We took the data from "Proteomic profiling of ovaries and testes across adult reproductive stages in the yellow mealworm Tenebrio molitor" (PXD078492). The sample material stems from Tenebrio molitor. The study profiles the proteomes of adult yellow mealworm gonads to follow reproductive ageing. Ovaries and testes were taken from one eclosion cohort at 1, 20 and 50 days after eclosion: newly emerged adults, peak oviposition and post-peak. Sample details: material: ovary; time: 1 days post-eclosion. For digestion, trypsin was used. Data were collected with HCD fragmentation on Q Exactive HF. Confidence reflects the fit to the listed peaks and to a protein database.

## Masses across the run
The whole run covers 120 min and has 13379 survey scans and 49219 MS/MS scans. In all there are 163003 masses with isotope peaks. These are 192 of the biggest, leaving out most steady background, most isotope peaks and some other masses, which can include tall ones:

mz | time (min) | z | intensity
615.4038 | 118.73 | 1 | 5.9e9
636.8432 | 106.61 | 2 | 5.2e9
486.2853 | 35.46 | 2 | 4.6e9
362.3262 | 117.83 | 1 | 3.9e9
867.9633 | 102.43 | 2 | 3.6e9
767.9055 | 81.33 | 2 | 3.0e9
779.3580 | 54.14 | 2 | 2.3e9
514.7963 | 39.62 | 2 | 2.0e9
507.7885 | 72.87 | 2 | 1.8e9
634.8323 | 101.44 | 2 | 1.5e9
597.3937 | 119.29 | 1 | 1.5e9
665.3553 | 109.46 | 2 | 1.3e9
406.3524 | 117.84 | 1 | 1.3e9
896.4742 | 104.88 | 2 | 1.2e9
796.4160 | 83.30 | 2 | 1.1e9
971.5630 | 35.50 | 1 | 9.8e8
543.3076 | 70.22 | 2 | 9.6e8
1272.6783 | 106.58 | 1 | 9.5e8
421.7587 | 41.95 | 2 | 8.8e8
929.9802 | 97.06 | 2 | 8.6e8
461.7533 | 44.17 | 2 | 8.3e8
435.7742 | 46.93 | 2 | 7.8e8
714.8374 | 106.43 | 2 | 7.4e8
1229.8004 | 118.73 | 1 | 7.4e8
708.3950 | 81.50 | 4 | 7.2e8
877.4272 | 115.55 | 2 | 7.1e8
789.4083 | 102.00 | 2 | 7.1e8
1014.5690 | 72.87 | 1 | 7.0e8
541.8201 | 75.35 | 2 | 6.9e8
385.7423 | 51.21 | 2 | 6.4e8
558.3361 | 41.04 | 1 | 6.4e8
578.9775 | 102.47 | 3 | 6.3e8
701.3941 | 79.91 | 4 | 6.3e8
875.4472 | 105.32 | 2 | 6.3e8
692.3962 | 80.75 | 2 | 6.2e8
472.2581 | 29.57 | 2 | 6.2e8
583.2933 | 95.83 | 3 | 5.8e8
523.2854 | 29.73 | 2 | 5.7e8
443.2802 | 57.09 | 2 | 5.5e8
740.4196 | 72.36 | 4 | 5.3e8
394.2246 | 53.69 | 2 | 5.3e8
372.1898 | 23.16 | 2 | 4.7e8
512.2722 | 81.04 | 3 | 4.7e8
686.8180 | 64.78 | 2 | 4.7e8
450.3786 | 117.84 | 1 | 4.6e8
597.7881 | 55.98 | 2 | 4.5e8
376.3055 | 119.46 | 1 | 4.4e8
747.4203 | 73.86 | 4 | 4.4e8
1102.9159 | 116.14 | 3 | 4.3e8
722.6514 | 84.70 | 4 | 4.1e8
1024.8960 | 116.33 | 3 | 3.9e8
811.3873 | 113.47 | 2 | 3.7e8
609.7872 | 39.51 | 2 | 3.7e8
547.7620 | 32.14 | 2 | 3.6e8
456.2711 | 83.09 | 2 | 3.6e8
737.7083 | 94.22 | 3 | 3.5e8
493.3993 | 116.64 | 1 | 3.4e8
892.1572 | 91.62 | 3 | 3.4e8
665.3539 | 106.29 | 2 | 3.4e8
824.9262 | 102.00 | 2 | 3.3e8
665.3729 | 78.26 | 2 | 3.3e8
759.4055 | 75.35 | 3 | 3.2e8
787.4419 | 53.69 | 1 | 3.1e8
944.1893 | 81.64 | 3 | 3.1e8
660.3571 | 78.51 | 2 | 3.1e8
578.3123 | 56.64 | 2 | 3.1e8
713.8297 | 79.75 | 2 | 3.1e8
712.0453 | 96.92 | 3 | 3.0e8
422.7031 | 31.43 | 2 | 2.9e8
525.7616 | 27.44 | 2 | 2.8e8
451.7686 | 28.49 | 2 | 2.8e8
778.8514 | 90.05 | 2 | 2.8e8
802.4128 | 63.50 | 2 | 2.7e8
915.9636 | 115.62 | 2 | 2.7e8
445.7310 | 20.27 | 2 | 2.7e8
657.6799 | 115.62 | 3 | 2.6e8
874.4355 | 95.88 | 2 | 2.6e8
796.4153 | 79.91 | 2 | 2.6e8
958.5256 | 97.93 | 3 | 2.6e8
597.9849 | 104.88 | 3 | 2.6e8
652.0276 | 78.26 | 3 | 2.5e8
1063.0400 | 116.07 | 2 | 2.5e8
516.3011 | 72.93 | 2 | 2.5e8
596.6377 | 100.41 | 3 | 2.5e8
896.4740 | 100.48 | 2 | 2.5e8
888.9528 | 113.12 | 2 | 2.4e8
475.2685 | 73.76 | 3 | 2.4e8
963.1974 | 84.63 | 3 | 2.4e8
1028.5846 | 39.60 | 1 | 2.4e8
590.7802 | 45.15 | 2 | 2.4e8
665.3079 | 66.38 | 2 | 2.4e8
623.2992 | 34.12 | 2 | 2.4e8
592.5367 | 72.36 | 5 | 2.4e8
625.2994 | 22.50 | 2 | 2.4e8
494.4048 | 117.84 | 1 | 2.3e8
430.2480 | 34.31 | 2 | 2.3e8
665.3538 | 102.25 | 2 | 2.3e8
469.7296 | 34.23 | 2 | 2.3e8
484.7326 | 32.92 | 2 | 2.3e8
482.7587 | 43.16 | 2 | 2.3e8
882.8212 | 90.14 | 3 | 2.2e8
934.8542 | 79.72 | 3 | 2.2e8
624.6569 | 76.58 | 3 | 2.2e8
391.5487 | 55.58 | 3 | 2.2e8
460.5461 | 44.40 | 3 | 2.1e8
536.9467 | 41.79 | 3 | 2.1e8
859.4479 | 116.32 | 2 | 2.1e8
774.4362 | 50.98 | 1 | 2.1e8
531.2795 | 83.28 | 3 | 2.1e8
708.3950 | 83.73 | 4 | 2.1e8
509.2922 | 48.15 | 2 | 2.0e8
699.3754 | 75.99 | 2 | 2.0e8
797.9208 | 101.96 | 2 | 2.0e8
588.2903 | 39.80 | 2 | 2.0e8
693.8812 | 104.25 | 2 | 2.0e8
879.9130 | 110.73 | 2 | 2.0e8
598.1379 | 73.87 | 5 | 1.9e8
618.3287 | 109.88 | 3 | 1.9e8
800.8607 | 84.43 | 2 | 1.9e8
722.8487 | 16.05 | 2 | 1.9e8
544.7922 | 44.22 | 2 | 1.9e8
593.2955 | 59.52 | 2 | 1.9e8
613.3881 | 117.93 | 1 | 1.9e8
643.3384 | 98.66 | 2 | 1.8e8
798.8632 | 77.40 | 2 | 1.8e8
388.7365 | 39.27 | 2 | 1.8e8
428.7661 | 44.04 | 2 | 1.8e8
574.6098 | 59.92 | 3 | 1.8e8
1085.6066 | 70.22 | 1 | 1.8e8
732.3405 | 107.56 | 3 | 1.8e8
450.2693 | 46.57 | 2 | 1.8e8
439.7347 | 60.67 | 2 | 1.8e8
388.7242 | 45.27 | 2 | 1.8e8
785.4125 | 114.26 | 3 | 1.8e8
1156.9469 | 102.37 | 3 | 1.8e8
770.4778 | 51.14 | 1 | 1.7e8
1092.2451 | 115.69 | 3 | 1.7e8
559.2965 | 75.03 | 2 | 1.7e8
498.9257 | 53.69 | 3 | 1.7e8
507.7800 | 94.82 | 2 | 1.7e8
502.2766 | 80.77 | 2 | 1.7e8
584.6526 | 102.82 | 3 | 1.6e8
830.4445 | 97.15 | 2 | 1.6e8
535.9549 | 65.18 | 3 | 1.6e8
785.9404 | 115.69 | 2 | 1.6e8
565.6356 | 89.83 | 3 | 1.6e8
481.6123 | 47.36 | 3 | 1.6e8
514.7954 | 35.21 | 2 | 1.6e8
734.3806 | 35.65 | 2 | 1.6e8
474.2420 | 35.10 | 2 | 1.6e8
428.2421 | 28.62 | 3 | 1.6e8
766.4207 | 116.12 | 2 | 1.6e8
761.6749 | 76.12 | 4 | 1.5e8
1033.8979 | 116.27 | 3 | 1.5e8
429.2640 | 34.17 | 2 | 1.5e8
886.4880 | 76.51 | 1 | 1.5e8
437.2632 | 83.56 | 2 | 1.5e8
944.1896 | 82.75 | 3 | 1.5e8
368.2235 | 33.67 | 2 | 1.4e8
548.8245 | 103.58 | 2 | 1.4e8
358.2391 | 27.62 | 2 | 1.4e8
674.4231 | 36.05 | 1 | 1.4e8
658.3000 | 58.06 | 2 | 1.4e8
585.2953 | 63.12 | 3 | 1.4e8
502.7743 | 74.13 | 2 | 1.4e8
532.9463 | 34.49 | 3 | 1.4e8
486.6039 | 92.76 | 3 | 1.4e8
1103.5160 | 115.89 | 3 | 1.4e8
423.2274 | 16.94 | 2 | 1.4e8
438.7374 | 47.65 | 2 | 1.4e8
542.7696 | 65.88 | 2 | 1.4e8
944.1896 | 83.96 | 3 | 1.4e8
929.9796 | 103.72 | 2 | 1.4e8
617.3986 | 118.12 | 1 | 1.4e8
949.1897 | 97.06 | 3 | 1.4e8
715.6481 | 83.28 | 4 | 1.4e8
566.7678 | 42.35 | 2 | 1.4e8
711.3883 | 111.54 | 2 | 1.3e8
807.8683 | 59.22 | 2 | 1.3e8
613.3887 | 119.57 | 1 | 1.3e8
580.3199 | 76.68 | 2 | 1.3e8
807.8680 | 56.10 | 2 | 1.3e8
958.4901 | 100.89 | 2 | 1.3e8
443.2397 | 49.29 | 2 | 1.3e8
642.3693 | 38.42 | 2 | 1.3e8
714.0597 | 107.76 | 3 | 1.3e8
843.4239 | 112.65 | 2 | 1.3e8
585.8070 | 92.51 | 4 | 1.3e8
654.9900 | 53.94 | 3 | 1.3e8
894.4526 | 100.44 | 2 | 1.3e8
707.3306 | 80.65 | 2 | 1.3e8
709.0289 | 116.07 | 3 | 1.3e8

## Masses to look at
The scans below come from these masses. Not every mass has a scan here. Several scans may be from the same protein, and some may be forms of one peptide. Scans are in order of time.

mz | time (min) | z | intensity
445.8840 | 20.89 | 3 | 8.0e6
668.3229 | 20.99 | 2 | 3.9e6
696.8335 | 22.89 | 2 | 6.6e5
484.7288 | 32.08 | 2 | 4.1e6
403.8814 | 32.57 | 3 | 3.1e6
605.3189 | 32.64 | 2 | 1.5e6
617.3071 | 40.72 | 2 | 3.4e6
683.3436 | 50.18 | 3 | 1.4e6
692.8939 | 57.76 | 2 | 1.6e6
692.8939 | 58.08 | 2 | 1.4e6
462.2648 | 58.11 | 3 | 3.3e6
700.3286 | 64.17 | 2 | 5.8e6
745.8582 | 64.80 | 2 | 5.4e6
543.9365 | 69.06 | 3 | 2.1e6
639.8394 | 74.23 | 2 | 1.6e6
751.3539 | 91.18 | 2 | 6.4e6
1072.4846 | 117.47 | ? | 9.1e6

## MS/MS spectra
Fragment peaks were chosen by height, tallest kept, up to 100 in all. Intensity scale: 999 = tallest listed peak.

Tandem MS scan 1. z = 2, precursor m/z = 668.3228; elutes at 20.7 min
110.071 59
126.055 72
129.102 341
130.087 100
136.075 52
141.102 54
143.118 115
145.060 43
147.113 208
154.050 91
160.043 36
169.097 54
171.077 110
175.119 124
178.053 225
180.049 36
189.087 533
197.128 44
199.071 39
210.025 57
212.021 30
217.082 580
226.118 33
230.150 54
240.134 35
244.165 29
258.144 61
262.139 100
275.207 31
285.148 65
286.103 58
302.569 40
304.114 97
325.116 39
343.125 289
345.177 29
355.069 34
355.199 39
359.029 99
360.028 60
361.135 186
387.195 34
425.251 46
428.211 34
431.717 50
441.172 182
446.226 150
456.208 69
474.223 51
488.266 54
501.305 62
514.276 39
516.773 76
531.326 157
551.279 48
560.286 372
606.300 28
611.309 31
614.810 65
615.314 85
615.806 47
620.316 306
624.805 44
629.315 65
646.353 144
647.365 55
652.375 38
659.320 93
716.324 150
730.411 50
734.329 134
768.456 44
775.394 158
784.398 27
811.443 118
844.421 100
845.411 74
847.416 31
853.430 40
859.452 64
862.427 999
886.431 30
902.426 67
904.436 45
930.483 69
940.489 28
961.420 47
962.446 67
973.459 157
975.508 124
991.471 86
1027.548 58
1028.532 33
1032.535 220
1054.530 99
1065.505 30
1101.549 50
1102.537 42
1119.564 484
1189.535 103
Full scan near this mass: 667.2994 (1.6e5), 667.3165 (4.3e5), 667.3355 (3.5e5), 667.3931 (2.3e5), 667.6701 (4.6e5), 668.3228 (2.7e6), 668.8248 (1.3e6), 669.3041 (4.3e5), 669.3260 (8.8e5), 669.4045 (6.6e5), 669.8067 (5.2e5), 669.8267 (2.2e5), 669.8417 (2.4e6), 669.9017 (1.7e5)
Interpretation: SESGISEDRIDK, probability 99%
From: Uncharacterized protein (GEV33_006799, A0A8J6HJX3)
Assigned peaks: 862.427: y7 | 217.082: b2 | 189.087: a2 | 1119.564: y10 | 560.286: y10++ | 129.102: y1-H2O | 343.125: b4-H2O | 1032.535: y9 | 147.113: y1 | 361.135: b4 | 775.394: y6 | 531.326: y4 | 446.226: a5 | 646.353: y5 | 975.508: y8 | 1189.535: b11 | 130.087: y1-NH3 | 844.421: y7-H2O | 262.139: y2 | 304.114: b3 | 659.320: prec-H2O++ | 516.773: y9++ | 456.208: b5-H2O | 258.144: int. SGI | 286.103: b3-H2O | 474.223: b5 | 431.717: y7++ | 1101.549: y10-H2O | 551.279: y10-H2O++ | 961.420: b9 | 615.806: y11-H2O++ | 624.805: y11++ | 145.060: int. SG | 1102.537: y10-NH3 | 199.071: b2-H2O | 240.134: int. SGI-H2O | 345.177: int. SGIS
Another precursor seems to contribute: KSVGGDATADAPAEGATPEKK/3 at m/z 667.34, with 275.207: y2 | 501.305: y4 | 615.314: b7 | 730.411: y7 | 859.452: y8 | 902.426: b10 | 930.483: y9 | 973.459: b11 | 1027.548: y10

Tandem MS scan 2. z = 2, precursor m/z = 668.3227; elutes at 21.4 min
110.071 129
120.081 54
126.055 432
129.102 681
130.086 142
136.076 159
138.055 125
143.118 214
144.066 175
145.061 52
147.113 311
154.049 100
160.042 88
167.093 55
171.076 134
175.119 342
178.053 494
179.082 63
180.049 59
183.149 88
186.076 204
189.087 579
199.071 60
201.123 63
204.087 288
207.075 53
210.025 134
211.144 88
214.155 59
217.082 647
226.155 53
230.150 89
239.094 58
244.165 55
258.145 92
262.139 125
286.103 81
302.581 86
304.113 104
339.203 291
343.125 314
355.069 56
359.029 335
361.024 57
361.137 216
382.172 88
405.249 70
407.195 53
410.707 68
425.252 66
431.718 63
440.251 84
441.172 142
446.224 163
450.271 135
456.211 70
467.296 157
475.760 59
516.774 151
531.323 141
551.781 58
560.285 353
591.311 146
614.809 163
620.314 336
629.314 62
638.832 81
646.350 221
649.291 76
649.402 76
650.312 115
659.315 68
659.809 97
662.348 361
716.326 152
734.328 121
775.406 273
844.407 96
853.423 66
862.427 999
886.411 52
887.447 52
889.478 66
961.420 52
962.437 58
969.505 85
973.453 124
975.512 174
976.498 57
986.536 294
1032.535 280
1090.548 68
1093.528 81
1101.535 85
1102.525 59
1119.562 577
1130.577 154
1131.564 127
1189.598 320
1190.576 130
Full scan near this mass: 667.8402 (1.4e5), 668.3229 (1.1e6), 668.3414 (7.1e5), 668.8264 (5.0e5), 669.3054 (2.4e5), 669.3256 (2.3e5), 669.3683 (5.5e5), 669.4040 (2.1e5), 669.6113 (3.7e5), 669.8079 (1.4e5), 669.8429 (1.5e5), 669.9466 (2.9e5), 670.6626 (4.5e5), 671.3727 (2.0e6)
Same precursor as scan 1. The peaks in common include scan 1's y6, y7, y7++, y8, y9, y9++, y10 and y10++.
Interpretation: SESGISEDRIDK, probability 99%
From: Uncharacterized protein (GEV33_006799, A0A8J6HJX3)
Assigned peaks: 862.427: y7 | 129.102: y1-H2O | 217.082: b2 | 189.087: a2 | 1119.562: y10 | 560.285: y10++ | 343.125: b4-H2O | 147.113: y1 | 1032.535: y9 | 775.406: y6 | 646.350: y5 | 361.137: b4 | 975.512: y8 | 516.774: y9++ | 130.086: y1-NH3 | 531.323: y4 | 262.139: y2 | 304.113: b3 | 659.809: prec-NH3++ | 844.407: y7-H2O | 258.145: int. SGI | 1101.535: y10-H2O | 286.103: b3-H2O | 456.211: b5-H2O | 659.315: prec-H2O++ | 431.718: y7++ | 629.314: y5-NH3 | 199.071: b2-H2O | 1102.525: y10-NH3 | 551.781: y10-NH3++ | 961.420: b9

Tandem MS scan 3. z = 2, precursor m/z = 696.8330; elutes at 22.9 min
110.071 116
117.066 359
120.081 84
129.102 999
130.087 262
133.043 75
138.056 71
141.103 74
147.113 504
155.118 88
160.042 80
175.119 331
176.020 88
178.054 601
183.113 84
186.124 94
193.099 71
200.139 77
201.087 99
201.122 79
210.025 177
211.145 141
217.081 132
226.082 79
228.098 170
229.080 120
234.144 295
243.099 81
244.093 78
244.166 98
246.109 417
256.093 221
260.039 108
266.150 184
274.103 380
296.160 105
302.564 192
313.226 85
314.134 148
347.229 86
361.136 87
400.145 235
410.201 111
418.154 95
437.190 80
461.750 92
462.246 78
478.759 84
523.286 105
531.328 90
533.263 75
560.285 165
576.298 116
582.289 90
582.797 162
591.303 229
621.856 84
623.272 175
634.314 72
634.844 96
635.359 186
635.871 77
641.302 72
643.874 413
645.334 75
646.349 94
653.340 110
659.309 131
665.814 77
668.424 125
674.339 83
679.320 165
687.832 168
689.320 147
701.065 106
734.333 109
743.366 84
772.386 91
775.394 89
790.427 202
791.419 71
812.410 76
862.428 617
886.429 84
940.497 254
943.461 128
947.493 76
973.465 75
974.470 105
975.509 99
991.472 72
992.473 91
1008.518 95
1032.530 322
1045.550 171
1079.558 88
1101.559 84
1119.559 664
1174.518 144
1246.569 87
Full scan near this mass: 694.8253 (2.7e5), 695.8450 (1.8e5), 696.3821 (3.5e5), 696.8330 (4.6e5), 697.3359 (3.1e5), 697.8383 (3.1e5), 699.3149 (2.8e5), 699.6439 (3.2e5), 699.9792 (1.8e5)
Interpretation: SE[Carbamidomethyl]SGISEDRIDK, probability 40%; alternatively [Carbamidomethyl]-SESGISEDRIDK, probability 25%
These differ only in where the modification sits.
From: Uncharacterized protein (GEV33_006799, A0A8J6HJX3), if the peptide is right
Assigned peaks (first sequence): 129.102: y1-H2O | 1119.559: y10 | 862.428: y7 | 147.113: y1 | 246.109: a2 | 274.103: b2 | 1032.530: y9 | 130.087: y1-NH3 | 400.145: b4-H2O | 256.093: b2-H2O | 687.832: prec-H2O++ | 560.285: y10++ | 975.509: y8 | 418.154: b4 | 646.349: y5 | 531.328: y4 | 775.394: y6 | 361.136: b3 | 1246.569: b11 | 1101.559: y10-H2O

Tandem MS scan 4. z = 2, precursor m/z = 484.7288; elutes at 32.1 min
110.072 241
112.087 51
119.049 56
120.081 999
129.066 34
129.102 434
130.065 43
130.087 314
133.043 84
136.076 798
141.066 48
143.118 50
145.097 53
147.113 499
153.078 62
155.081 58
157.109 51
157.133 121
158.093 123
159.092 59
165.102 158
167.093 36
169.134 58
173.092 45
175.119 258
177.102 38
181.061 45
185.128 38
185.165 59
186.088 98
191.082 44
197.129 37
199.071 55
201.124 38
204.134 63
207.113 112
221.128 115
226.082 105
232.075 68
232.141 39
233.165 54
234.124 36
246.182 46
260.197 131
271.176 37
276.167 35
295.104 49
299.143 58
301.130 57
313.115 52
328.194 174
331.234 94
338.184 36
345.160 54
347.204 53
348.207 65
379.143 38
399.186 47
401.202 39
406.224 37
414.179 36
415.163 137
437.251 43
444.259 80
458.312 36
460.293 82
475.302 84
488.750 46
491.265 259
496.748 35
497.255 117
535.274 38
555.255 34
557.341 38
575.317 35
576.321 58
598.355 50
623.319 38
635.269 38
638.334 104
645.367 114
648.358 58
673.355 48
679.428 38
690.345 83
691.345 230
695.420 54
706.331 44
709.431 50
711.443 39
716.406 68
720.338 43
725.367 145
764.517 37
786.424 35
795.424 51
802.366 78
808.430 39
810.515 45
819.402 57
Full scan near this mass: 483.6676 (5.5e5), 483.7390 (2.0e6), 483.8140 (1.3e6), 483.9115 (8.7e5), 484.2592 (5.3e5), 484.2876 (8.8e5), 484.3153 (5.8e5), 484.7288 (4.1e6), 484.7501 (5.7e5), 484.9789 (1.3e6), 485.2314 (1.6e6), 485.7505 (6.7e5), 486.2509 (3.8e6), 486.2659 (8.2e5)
Interpretation: ENSFC[Carbamidomethyl]ALK, probability 98%
From: Uncharacterized protein (GEV33_006799, A0A8J6HJX3)
Assigned peaks: 120.081: immonium F | 147.113: y1 | 129.102: y1-H2O | 130.087: y1-NH3 | 491.265: y4 | 725.367: y6 | 260.197: y2 | 226.082: b2-H2O | 638.334: y5 | 331.234: y3 | 133.043: immonium C(cam) | 345.160: int. C[Carbamidomethyl]AL | 313.115: b3-H2O | 379.143: int. FC[Carbamidomethyl]A

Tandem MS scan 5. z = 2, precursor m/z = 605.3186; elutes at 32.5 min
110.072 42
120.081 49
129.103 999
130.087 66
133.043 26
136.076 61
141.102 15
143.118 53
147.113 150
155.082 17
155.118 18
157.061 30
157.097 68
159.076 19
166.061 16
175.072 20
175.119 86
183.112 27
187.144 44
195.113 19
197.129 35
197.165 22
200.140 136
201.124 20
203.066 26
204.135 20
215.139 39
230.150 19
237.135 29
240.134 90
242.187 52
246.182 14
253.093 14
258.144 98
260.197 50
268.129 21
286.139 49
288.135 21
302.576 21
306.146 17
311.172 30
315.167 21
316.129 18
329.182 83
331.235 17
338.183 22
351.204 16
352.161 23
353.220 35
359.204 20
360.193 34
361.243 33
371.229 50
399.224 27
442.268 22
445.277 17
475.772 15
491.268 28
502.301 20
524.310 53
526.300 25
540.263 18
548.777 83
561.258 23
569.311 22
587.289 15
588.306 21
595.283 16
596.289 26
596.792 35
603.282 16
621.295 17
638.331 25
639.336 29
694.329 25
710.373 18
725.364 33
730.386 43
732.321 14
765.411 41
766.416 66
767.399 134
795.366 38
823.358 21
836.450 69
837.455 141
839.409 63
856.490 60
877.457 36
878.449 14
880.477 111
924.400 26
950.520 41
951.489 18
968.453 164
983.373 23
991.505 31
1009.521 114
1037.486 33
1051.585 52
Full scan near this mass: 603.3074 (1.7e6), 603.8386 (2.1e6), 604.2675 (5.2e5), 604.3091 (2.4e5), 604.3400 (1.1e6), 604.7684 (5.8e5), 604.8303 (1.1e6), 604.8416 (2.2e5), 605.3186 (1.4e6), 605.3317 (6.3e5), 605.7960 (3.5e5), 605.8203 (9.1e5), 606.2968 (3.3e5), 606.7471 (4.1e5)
Against scan 4, the neutral mass is about 241.18 Da heavier. The peaks in common include scan 4's y1, y2, y3, y4, y5 and y6.
Interpretation: LKENSFC[Carbamidomethyl]ALK, probability 99%
From: Uncharacterized protein (GEV33_006799, A0A8J6HJX3)
Assigned peaks: 129.103: y1-H2O | 968.453: y8 | 147.113: y1 | 548.777: y9++ | 130.087: y1-NH3 | 839.409: y7 | 242.187: b2 | 371.229: b3 | 260.197: y2 | 120.081: immonium F | 353.220: b3-H2O | 360.193: b6++ | 725.364: y6 | 491.268: y4 | 133.043: immonium C(cam) | 638.331: y5 | 540.263: y9-NH3++ | 331.235: y3
Another precursor seems to contribute: AKEIGADYTLK/2 at m/z 604.83, with 200.140: b2 | 329.182: b3 | 361.243: y3 | 442.268: b4 | 524.310: y4 | 639.336: y5 | 710.373: y6 | 767.399: y7 | 880.477: y8 | 1009.521: y9

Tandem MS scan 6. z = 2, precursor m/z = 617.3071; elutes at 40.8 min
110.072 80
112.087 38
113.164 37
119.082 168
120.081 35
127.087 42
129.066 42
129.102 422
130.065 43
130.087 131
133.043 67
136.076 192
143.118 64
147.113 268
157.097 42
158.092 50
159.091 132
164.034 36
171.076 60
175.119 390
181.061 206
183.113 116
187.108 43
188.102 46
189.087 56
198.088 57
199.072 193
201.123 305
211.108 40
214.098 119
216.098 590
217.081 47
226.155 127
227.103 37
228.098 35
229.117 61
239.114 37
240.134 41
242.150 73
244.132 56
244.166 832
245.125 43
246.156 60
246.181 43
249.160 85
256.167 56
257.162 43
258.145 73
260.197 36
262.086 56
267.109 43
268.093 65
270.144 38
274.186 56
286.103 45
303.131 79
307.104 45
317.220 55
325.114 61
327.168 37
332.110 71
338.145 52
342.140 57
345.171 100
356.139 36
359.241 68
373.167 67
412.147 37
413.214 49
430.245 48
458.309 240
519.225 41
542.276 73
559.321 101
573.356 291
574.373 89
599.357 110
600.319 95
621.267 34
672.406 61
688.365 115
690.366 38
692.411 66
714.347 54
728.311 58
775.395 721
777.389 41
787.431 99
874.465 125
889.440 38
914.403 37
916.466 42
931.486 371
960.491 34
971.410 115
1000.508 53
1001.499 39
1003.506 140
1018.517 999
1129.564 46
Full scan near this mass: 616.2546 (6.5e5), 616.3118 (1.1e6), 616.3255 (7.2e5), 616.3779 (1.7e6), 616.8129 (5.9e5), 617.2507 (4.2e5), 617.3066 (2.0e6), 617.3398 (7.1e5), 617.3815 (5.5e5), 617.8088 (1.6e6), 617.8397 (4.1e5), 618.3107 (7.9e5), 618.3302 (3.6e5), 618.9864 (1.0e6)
Interpretation: SQSGVSDDVLAR, probability 99%
From: Uncharacterized protein (GEV33_006799, A0A8J6HJX3)
Assigned peaks: 1018.517: y10 | 775.395: y7 | 216.098: b2 | 175.119: y1 | 931.486: y9 | 458.309: y4 | 199.072: b2-NH3 | 874.465: y8 | 688.365: y6 | 303.131: b3 | 359.241: y3 | 246.156: y2 | 198.088: b2-H2O | 342.140: b4-H2O | 1000.508: y10-H2O | 158.092: y1-NH3 | 188.102: a2 | 286.103: b3-NH3 | 1001.499: y10-NH3 | 112.087: immonium R-NH3

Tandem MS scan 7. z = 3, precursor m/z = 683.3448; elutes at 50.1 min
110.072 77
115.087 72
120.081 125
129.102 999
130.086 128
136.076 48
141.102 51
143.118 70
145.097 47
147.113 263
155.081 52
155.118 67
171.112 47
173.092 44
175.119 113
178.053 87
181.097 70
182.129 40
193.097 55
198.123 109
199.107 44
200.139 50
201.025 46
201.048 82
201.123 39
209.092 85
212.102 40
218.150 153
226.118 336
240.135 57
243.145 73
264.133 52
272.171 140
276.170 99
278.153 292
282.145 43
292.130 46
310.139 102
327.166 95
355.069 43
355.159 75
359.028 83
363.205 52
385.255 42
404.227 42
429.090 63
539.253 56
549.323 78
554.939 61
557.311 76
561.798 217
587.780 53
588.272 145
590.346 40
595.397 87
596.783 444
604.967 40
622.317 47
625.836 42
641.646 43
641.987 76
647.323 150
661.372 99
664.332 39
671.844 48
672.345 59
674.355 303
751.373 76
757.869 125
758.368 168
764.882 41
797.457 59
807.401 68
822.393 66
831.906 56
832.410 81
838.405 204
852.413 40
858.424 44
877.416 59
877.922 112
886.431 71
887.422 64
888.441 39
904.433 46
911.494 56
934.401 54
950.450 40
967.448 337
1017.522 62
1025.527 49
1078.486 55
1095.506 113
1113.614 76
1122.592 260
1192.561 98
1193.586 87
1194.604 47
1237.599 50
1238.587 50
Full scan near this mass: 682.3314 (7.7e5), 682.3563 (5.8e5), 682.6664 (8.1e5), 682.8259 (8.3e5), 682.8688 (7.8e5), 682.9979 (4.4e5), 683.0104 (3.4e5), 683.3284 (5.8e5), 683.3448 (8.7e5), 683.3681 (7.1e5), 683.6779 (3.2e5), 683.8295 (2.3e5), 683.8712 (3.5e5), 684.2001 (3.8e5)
Interpretation: FKQDYDHPEKVDDLVAK at M+1, probability 90%
From: Uncharacterized protein (GEV33_006799, A0A8J6HJX3)
Assigned peaks: 129.102: y1-H2O | 674.355: y12-H2O++ | 147.113: y1 | 218.150: y2 | 130.086: y1-NH3 | 120.081: immonium F | 877.922: y15-NH3++ | 276.170: b2 | 110.072: immonium H | 557.311: y10++ | 1113.614: y10 | 886.431: y15++ | 822.393: y14++ | 877.416: y15-H2O++ | 934.401: b7 | 200.139: y2-H2O | 136.076: immonium Y | 625.836: y11++ | 404.227: b3 | 764.882: y13++ | 201.123: y2-NH3

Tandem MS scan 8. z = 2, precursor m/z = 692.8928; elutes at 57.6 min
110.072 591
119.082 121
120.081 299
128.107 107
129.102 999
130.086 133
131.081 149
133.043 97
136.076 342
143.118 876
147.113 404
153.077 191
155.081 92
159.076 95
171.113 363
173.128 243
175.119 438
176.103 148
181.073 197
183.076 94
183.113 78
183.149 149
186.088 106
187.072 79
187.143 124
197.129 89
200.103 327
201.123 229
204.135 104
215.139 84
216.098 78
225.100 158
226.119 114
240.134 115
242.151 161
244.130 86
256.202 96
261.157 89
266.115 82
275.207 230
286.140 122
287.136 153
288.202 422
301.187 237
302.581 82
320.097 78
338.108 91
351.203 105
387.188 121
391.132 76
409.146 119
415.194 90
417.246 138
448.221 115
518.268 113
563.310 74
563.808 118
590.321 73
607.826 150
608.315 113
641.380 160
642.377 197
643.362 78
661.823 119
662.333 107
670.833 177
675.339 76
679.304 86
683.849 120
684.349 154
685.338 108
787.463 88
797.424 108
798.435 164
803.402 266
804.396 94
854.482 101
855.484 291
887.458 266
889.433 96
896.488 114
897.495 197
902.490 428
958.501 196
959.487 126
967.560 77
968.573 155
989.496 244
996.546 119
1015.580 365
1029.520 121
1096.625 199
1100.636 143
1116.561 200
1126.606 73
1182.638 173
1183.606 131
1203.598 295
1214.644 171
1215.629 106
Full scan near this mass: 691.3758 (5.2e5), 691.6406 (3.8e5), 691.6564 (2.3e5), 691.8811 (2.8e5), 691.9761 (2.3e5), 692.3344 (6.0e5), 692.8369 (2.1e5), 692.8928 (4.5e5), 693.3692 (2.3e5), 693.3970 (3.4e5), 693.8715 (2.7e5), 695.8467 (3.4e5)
Interpretation: GIAQLDDVNAIKK, probability 90%
From: Uncharacterized protein (GEV33_008982, A0A8J6HFK2)
Assigned peaks: 129.102: y1-H2O | 143.118: a2 | 902.490: y8 | 147.113: y1 | 1015.580: y9 | 171.113: b2 | 275.207: y2 | 242.151: b3 | 130.086: y1-NH3 | 563.808: y10-NH3++ | 787.463: y7 | 563.310: y10-H2O++ | 1126.606: y10-NH3

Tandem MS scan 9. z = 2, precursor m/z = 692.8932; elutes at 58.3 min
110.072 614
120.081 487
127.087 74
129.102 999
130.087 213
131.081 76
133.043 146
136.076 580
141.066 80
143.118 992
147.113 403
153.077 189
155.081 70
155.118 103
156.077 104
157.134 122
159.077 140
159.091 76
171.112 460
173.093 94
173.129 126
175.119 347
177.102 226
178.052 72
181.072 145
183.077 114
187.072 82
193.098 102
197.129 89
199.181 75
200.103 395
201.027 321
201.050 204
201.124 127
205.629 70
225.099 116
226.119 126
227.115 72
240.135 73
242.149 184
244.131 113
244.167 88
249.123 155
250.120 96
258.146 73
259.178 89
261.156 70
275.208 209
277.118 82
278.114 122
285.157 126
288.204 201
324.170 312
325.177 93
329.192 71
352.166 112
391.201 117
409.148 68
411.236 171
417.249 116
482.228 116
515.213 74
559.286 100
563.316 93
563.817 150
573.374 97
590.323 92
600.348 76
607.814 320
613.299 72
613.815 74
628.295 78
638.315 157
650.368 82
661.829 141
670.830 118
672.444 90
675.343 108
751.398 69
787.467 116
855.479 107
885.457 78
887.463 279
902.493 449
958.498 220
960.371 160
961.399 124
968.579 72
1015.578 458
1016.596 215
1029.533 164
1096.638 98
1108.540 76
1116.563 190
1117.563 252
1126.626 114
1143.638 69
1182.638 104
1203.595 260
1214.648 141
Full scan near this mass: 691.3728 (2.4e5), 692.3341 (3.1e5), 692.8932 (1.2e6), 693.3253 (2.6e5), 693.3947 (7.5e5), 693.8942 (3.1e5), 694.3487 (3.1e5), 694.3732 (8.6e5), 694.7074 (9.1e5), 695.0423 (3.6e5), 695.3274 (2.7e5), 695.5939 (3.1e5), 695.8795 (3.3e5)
Same precursor as scan 8. Recurring here: that scan's b2, b3, y1, y2, y7, y8 and y9.
Interpretation: GIAQLDDVNAIKK, probability 99%
From: Uncharacterized protein (GEV33_008982, A0A8J6HFK2)
Assigned peaks: 129.102: y1-H2O | 143.118: a2 | 171.112: b2 | 1015.578: y9 | 902.493: y8 | 147.113: y1 | 130.087: y1-NH3 | 275.208: y2 | 242.149: b3 | 285.157: int. VNA | 787.467: y7 | 573.374: y5 | 563.316: y10-H2O++ | 672.444: y6 | 1143.638: y10

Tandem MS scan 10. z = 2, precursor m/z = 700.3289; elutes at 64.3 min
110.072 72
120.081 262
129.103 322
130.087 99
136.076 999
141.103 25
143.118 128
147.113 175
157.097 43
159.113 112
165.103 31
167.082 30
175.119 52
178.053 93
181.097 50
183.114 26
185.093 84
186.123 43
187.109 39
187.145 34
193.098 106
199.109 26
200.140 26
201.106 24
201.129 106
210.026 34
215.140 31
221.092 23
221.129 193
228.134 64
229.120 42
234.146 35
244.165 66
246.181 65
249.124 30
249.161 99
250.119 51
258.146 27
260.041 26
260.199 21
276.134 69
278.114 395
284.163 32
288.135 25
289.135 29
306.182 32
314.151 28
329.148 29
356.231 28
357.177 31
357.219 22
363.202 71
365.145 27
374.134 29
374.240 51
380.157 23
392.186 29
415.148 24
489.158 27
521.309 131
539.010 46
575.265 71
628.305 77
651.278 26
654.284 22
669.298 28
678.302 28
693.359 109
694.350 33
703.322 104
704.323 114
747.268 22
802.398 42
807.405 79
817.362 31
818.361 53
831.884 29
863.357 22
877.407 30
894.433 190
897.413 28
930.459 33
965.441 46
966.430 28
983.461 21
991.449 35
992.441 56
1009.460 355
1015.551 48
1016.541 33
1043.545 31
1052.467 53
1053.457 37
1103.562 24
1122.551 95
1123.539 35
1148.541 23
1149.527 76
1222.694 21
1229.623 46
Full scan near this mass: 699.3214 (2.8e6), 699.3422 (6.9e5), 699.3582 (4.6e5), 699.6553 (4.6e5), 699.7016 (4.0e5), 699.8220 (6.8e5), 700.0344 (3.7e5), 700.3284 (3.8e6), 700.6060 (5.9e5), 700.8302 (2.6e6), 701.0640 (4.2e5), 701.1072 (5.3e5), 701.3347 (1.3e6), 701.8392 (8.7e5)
Interpretation: GGYIDSNGDFQVK, probability 99%
From: Uncharacterized protein (GEV33_006799, A0A8J6HJX3)
Assigned peaks: 136.076: immonium Y | 278.114: b3 | 1009.460: y9 | 129.103: y1-H2O | 120.081: immonium F | 894.433: y8 | 147.113: y1 | 521.309: y4 | 693.359: y6 | 193.098: int. GY-CO | 130.087: y1-NH3 | 1122.551: y10 | 807.405: y7 | 276.134: int. FQ | 246.181: y2 | 228.134: int. QV | 992.441: y9-NH3 | 374.240: y3 | 250.119: a3 | 229.120: int. ID | 991.449: y9-H2O | 877.407: y8-NH3 | 374.134: int. DSNG | 356.231: y3-H2O | 200.140: int. QV-CO | 221.092: int. GY

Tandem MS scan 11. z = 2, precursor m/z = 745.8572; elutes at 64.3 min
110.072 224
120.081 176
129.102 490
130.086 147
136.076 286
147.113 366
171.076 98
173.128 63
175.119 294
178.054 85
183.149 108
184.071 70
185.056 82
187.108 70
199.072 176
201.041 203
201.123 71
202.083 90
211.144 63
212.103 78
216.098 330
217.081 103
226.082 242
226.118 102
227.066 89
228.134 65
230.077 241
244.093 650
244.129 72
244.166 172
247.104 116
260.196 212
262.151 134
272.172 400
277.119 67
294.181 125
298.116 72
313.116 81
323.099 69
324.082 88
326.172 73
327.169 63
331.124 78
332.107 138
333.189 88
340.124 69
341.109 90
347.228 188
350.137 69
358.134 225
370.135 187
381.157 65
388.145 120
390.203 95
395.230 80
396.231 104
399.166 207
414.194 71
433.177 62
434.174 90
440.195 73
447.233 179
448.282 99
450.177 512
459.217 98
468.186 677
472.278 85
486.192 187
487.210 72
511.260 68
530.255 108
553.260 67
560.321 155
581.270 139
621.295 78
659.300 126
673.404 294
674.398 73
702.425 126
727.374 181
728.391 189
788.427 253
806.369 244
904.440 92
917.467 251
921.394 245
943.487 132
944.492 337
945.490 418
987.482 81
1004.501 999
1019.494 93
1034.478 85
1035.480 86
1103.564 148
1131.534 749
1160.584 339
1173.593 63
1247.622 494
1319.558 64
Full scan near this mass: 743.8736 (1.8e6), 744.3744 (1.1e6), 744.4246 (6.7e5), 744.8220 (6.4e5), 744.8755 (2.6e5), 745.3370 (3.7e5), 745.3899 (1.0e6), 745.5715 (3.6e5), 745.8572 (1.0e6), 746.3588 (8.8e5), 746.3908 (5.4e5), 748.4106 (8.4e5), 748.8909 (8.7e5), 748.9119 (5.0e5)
Interpretation: NESGVSEDLLNSAR, probability 99%
From: Uncharacterized protein (GEV33_006799, A0A8J6HJX3)
Assigned peaks: 1004.501: y9 | 244.093: b2 | 1247.622: y12 | 1160.584: y11 | 216.098: a2 | 673.404: y6 | 175.119: y1 | 788.427: y7 | 917.467: y8 | 226.082: b2-H2O | 370.135: b4-H2O | 447.233: y4 | 560.321: y5 | 1103.564: y10 | 332.107: int. SED | 388.145: b4 | 226.118: int. SGV-H2O | 459.217: a5 | 227.066: b2-NH3 | 333.189: y3 | 313.116: b3-H2O | 987.482: y9-NH3 | 331.124: b3 | 487.210: b5 | 244.129: int. SGV
Another precursor seems to contribute: NDQPIDFEEEPR/2 at m/z 744.84, with 230.077: b2 | 272.172: y2 | 358.134: b3 | 530.255: y4 | 659.300: y5 | 806.369: y6 | 921.394: y7 | 1034.478: y8 | 1131.534: y9

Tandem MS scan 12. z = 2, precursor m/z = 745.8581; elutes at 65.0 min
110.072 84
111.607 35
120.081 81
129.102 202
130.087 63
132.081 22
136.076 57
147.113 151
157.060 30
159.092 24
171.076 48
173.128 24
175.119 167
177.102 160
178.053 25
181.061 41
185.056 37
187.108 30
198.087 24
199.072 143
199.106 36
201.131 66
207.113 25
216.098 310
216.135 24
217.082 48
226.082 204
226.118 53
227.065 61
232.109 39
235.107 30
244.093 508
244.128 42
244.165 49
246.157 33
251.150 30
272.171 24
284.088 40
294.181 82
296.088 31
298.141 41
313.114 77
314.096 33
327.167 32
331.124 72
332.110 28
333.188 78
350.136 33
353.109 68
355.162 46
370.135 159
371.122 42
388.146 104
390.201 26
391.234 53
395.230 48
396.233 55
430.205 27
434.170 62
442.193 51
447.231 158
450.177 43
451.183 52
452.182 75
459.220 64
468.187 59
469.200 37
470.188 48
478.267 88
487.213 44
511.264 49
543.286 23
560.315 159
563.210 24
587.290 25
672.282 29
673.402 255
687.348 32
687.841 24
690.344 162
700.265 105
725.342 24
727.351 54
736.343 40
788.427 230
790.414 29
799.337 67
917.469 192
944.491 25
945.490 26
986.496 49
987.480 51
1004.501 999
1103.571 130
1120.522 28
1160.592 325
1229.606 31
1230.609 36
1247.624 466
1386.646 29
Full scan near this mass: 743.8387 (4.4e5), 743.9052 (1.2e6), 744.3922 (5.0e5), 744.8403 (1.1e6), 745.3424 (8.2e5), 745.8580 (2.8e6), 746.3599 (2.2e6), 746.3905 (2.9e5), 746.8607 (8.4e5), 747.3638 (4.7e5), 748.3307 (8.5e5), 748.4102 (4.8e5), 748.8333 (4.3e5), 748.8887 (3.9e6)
The same precursor as scan 11. The peaks in common include that scan's y5, y6, y7, y8, y9, y10, y11 and y12.
Interpretation: NESGVSEDLLNSAR, probability 99%
From: Uncharacterized protein (GEV33_006799, A0A8J6HJX3)
Assigned peaks: 1004.501: y9 | 244.093: b2 | 1247.624: y12 | 1160.592: y11 | 216.098: a2 | 673.402: y6 | 788.427: y7 | 226.082: b2-H2O | 917.469: y8 | 175.119: y1 | 560.315: y5 | 370.135: b4-H2O | 447.231: y4 | 199.072: int. ES-H2O | 1103.571: y10 | 388.146: b4 | 333.188: y3 | 313.114: b3-H2O | 331.124: b3 | 459.220: a5 | 227.065: b2-NH3 | 226.118: int. SGV-H2O | 987.480: y9-NH3 | 986.496: y9-H2O | 217.082: int. ES | 470.188: b5-NH3 | 487.213: b5 | 371.122: b4-NH3 | 244.128: int. SGV | 469.200: b5-H2O | 1230.609: y12-H2O isotope | 246.157: y2 | 314.096: b3-NH3 | 1229.606: y12-H2O | 187.108: int. VS | 332.110: int. SED | 430.205: y4-NH3 | 543.286: y5-NH3

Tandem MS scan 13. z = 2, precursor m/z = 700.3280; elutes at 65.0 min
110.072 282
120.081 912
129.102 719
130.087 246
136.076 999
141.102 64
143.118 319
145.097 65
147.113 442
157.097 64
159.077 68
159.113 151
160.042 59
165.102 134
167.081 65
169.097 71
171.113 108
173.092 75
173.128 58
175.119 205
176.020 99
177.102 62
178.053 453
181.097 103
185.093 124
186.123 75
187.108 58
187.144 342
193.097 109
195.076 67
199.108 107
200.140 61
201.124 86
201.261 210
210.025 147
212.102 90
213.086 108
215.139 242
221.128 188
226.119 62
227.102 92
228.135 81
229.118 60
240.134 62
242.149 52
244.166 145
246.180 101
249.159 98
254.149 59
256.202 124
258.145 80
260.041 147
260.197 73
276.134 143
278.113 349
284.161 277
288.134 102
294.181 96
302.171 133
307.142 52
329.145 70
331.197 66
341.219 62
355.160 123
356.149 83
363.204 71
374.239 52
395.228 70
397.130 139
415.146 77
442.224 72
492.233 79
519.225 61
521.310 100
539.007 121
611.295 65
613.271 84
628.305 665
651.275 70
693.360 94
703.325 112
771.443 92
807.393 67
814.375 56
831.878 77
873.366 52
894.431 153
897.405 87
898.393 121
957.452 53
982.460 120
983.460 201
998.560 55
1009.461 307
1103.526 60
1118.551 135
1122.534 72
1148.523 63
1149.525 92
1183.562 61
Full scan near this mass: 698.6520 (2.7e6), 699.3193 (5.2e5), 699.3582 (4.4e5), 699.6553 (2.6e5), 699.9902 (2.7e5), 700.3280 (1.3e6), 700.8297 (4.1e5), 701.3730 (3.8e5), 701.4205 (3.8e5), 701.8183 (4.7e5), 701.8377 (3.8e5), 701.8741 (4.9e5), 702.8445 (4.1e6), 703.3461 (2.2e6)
Same precursor as scan 10. Recurring here: scan 10's y2, y3, y4, y6, y7, y8, y9 and y10.
Interpretation: GGYIDSNGDFQVK, probability 99%
From: Uncharacterized protein (GEV33_006799, A0A8J6HJX3)
Assigned peaks: 136.076: immonium Y | 120.081: immonium F | 129.102: y1-H2O | 147.113: y1 | 278.113: b3 | 1009.461: y9 | 130.087: y1-NH3 | 894.431: y8 | 246.180: y2 | 521.310: y4 | 693.360: y6 | 1122.534: y10 | 807.393: y7 | 374.239: y3

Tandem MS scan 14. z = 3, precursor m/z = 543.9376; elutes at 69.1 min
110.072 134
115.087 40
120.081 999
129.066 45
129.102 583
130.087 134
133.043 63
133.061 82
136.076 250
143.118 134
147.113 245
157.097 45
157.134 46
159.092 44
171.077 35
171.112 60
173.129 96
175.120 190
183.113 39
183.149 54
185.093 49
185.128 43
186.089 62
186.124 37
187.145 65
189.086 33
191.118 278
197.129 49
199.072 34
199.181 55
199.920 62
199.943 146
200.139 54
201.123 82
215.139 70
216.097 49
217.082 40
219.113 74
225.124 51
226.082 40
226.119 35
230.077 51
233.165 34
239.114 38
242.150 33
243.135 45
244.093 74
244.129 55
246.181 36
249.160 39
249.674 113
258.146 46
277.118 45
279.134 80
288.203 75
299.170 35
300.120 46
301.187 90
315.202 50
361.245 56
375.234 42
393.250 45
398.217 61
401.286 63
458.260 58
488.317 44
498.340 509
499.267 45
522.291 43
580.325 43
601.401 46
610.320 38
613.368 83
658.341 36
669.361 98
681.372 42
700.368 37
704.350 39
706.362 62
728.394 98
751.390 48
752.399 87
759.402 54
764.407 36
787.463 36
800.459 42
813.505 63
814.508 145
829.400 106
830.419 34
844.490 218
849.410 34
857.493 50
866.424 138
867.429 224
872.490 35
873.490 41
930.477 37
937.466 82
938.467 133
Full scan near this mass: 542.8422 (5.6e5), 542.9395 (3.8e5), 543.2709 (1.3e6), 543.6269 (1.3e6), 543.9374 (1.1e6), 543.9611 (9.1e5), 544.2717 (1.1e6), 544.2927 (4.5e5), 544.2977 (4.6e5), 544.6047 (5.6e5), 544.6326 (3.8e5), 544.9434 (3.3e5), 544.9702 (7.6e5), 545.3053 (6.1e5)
Interpretation: KDTLQNTC[Carbamidomethyl]FEFVK, probability 99%
From: Uncharacterized protein (GEV33_006799, A0A8J6HJX3)
Assigned peaks: 120.081: immonium F | 129.102: y1-H2O | 147.113: y1 | 130.087: y1-NH3 | 829.400: y6 | 669.361: y5 | 133.043: immonium C(cam) | 458.260: b4 | 244.129: b2 | 197.129: y3++ | 393.250: y3 | 522.291: y4 | 700.368: b6 | 246.181: y2 | 226.119: b2-H2O

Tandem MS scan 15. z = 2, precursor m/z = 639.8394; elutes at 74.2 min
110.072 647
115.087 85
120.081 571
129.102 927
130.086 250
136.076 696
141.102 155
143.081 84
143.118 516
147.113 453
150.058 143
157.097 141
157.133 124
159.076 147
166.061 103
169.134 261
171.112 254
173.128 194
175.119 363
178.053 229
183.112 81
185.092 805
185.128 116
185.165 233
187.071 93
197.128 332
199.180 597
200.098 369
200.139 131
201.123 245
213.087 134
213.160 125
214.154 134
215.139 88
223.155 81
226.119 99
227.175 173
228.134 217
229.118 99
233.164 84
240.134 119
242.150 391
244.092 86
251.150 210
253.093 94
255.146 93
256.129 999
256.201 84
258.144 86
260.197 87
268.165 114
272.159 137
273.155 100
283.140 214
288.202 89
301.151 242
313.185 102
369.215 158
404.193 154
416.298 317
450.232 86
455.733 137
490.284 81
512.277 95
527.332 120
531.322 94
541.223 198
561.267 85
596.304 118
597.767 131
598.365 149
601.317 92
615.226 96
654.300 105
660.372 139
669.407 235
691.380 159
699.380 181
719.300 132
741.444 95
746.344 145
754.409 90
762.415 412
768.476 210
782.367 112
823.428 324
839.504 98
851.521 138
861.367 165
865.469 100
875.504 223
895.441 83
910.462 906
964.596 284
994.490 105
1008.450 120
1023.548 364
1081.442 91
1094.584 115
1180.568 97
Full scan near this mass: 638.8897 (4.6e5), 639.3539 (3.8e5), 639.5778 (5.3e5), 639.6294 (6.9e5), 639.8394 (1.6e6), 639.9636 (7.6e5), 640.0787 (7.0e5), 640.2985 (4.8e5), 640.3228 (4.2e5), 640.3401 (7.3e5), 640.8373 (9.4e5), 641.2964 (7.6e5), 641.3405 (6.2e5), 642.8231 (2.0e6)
Interpretation: [Acetyl]-AAALSYEDLRK, probability 99%
From: Golgi SNAP receptor complex member 1 (GEV33_013359, A0A8J6L6K3)
Assigned peaks: 256.129: b3 | 129.102: y1-H2O | 910.462: y7 | 185.092: b2 | 136.076: immonium Y | 147.113: y1 | 1023.548: y8 | 823.428: y6 | 416.298: y3 | 130.086: y1-NH3 | 228.134: a3 | 369.215: b4 | 157.097: a2 | 660.372: y5 | 455.733: y7++ | 272.159: int. ALS | 1094.584: y9 | 512.277: y8++ | 531.322: y4

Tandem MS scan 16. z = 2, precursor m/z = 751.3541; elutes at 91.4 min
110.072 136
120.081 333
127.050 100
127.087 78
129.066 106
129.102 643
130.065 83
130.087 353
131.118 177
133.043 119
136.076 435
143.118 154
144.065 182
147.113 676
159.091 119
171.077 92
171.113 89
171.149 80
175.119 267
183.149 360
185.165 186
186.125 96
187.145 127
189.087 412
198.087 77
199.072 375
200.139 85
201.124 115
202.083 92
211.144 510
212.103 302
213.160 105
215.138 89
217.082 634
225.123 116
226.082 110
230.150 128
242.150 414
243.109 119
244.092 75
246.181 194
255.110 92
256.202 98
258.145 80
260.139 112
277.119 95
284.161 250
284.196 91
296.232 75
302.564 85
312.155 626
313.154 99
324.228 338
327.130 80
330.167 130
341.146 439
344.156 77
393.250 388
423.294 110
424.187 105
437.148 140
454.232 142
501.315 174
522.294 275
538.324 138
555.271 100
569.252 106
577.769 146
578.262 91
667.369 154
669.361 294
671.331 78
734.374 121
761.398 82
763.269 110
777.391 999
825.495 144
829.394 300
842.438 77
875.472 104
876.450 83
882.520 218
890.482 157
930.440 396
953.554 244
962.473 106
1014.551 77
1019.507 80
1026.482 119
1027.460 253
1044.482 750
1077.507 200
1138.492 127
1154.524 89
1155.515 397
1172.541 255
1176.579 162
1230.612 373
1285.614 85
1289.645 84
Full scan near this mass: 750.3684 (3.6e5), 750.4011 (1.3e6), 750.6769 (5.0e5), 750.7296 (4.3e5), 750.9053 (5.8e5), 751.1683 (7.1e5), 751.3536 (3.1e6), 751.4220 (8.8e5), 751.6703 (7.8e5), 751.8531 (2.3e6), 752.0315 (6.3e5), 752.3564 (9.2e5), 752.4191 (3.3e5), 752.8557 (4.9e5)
Relative to scan 14, this peptide measures about 128.10 Da lighter. Recurring here: that scan's y1, y2, y3, y4, y5 and y6. Shifted by that mass: scan 14's b4 to 330.167 (b3 here).
Interpretation: DTLQNTC[Carbamidomethyl]FEFVK, probability 99%
From: Uncharacterized protein (GEV33_006799, A0A8J6HJX3)
Assigned peaks: 1044.482: y8 | 147.113: y1 | 129.102: y1-H2O | 217.082: b2 | 312.155: b3-H2O | 189.087: a2 | 1155.515: y9-NH3 | 930.440: y7 | 393.250: y3 | 199.072: b2-H2O | 130.087: y1-NH3 | 120.081: immonium F | 829.394: y6 | 669.361: y5 | 522.294: y4 | 1172.541: y9 | 1027.460: y8-NH3 | 246.181: y2 | 577.769: y9-H2O++ | 437.148: int. C[Carbamidomethyl]FE | 330.167: b3 | 133.043: immonium C(cam) | 424.187: int. FEF | 578.262: y9-NH3++ | 1154.524: y9-H2O | 344.156: int. QNT

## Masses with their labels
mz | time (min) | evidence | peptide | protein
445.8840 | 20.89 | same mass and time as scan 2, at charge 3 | SESGISEDRIDK | Uncharacterized protein (A0A8J6HJX3)
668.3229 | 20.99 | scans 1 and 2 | SESGISEDRIDK | Uncharacterized protein (A0A8J6HJX3)
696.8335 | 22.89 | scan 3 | SE[Carbamidomethyl]SGISEDRIDK (only a guess) | Uncharacterized protein (A0A8J6HJX3), if the peptide is right
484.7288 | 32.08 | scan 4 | ENSFC[Carbamidomethyl]ALK | Uncharacterized protein (A0A8J6HJX3)
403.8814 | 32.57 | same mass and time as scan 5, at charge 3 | LKENSFC[Carbamidomethyl]ALK | Uncharacterized protein (A0A8J6HJX3)
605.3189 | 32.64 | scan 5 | LKENSFC[Carbamidomethyl]ALK | Uncharacterized protein (A0A8J6HJX3)
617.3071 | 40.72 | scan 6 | SQSGVSDDVLAR | Uncharacterized protein (A0A8J6HJX3)
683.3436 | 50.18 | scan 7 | FKQDYDHPEKVDDLVAK at M+1 | Uncharacterized protein (A0A8J6HJX3)
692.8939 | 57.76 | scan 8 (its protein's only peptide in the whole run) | GIAQLDDVNAIKK | Uncharacterized protein (A0A8J6HFK2) (rests on one peptide)
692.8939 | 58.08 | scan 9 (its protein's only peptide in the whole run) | GIAQLDDVNAIKK | Uncharacterized protein (A0A8J6HFK2) (rests on one peptide)
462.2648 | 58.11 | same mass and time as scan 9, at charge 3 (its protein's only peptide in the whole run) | GIAQLDDVNAIKK | Uncharacterized protein (A0A8J6HFK2) (rests on one peptide)
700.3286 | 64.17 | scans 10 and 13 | GGYIDSNGDFQVK | Uncharacterized protein (A0A8J6HJX3)
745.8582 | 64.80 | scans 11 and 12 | NESGVSEDLLNSAR | Uncharacterized protein (A0A8J6HJX3)
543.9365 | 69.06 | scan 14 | KDTLQNTC[Carbamidomethyl]FEFVK | Uncharacterized protein (A0A8J6HJX3)
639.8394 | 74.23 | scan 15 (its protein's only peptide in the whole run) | [Acetyl]-AAALSYEDLRK | Golgi SNAP receptor complex member 1 (A0A8J6L6K3) (rests on one peptide)
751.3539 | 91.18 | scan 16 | DTLQNTC[Carbamidomethyl]FEFVK | Uncharacterized protein (A0A8J6HJX3)
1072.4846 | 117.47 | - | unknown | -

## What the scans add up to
- Scans 1, 2, 4, 5, 6, 7, 10, 11, 12, 13, 14 and 16: 9 peptides of Uncharacterized protein (GEV33_006799, A0A8J6HJX3). These scans cover residues 34-45, 57-66, 156-167, 190-202, 286-302, 307-319 and 513-526 of its 606 residues. Scan 3 may belong here too.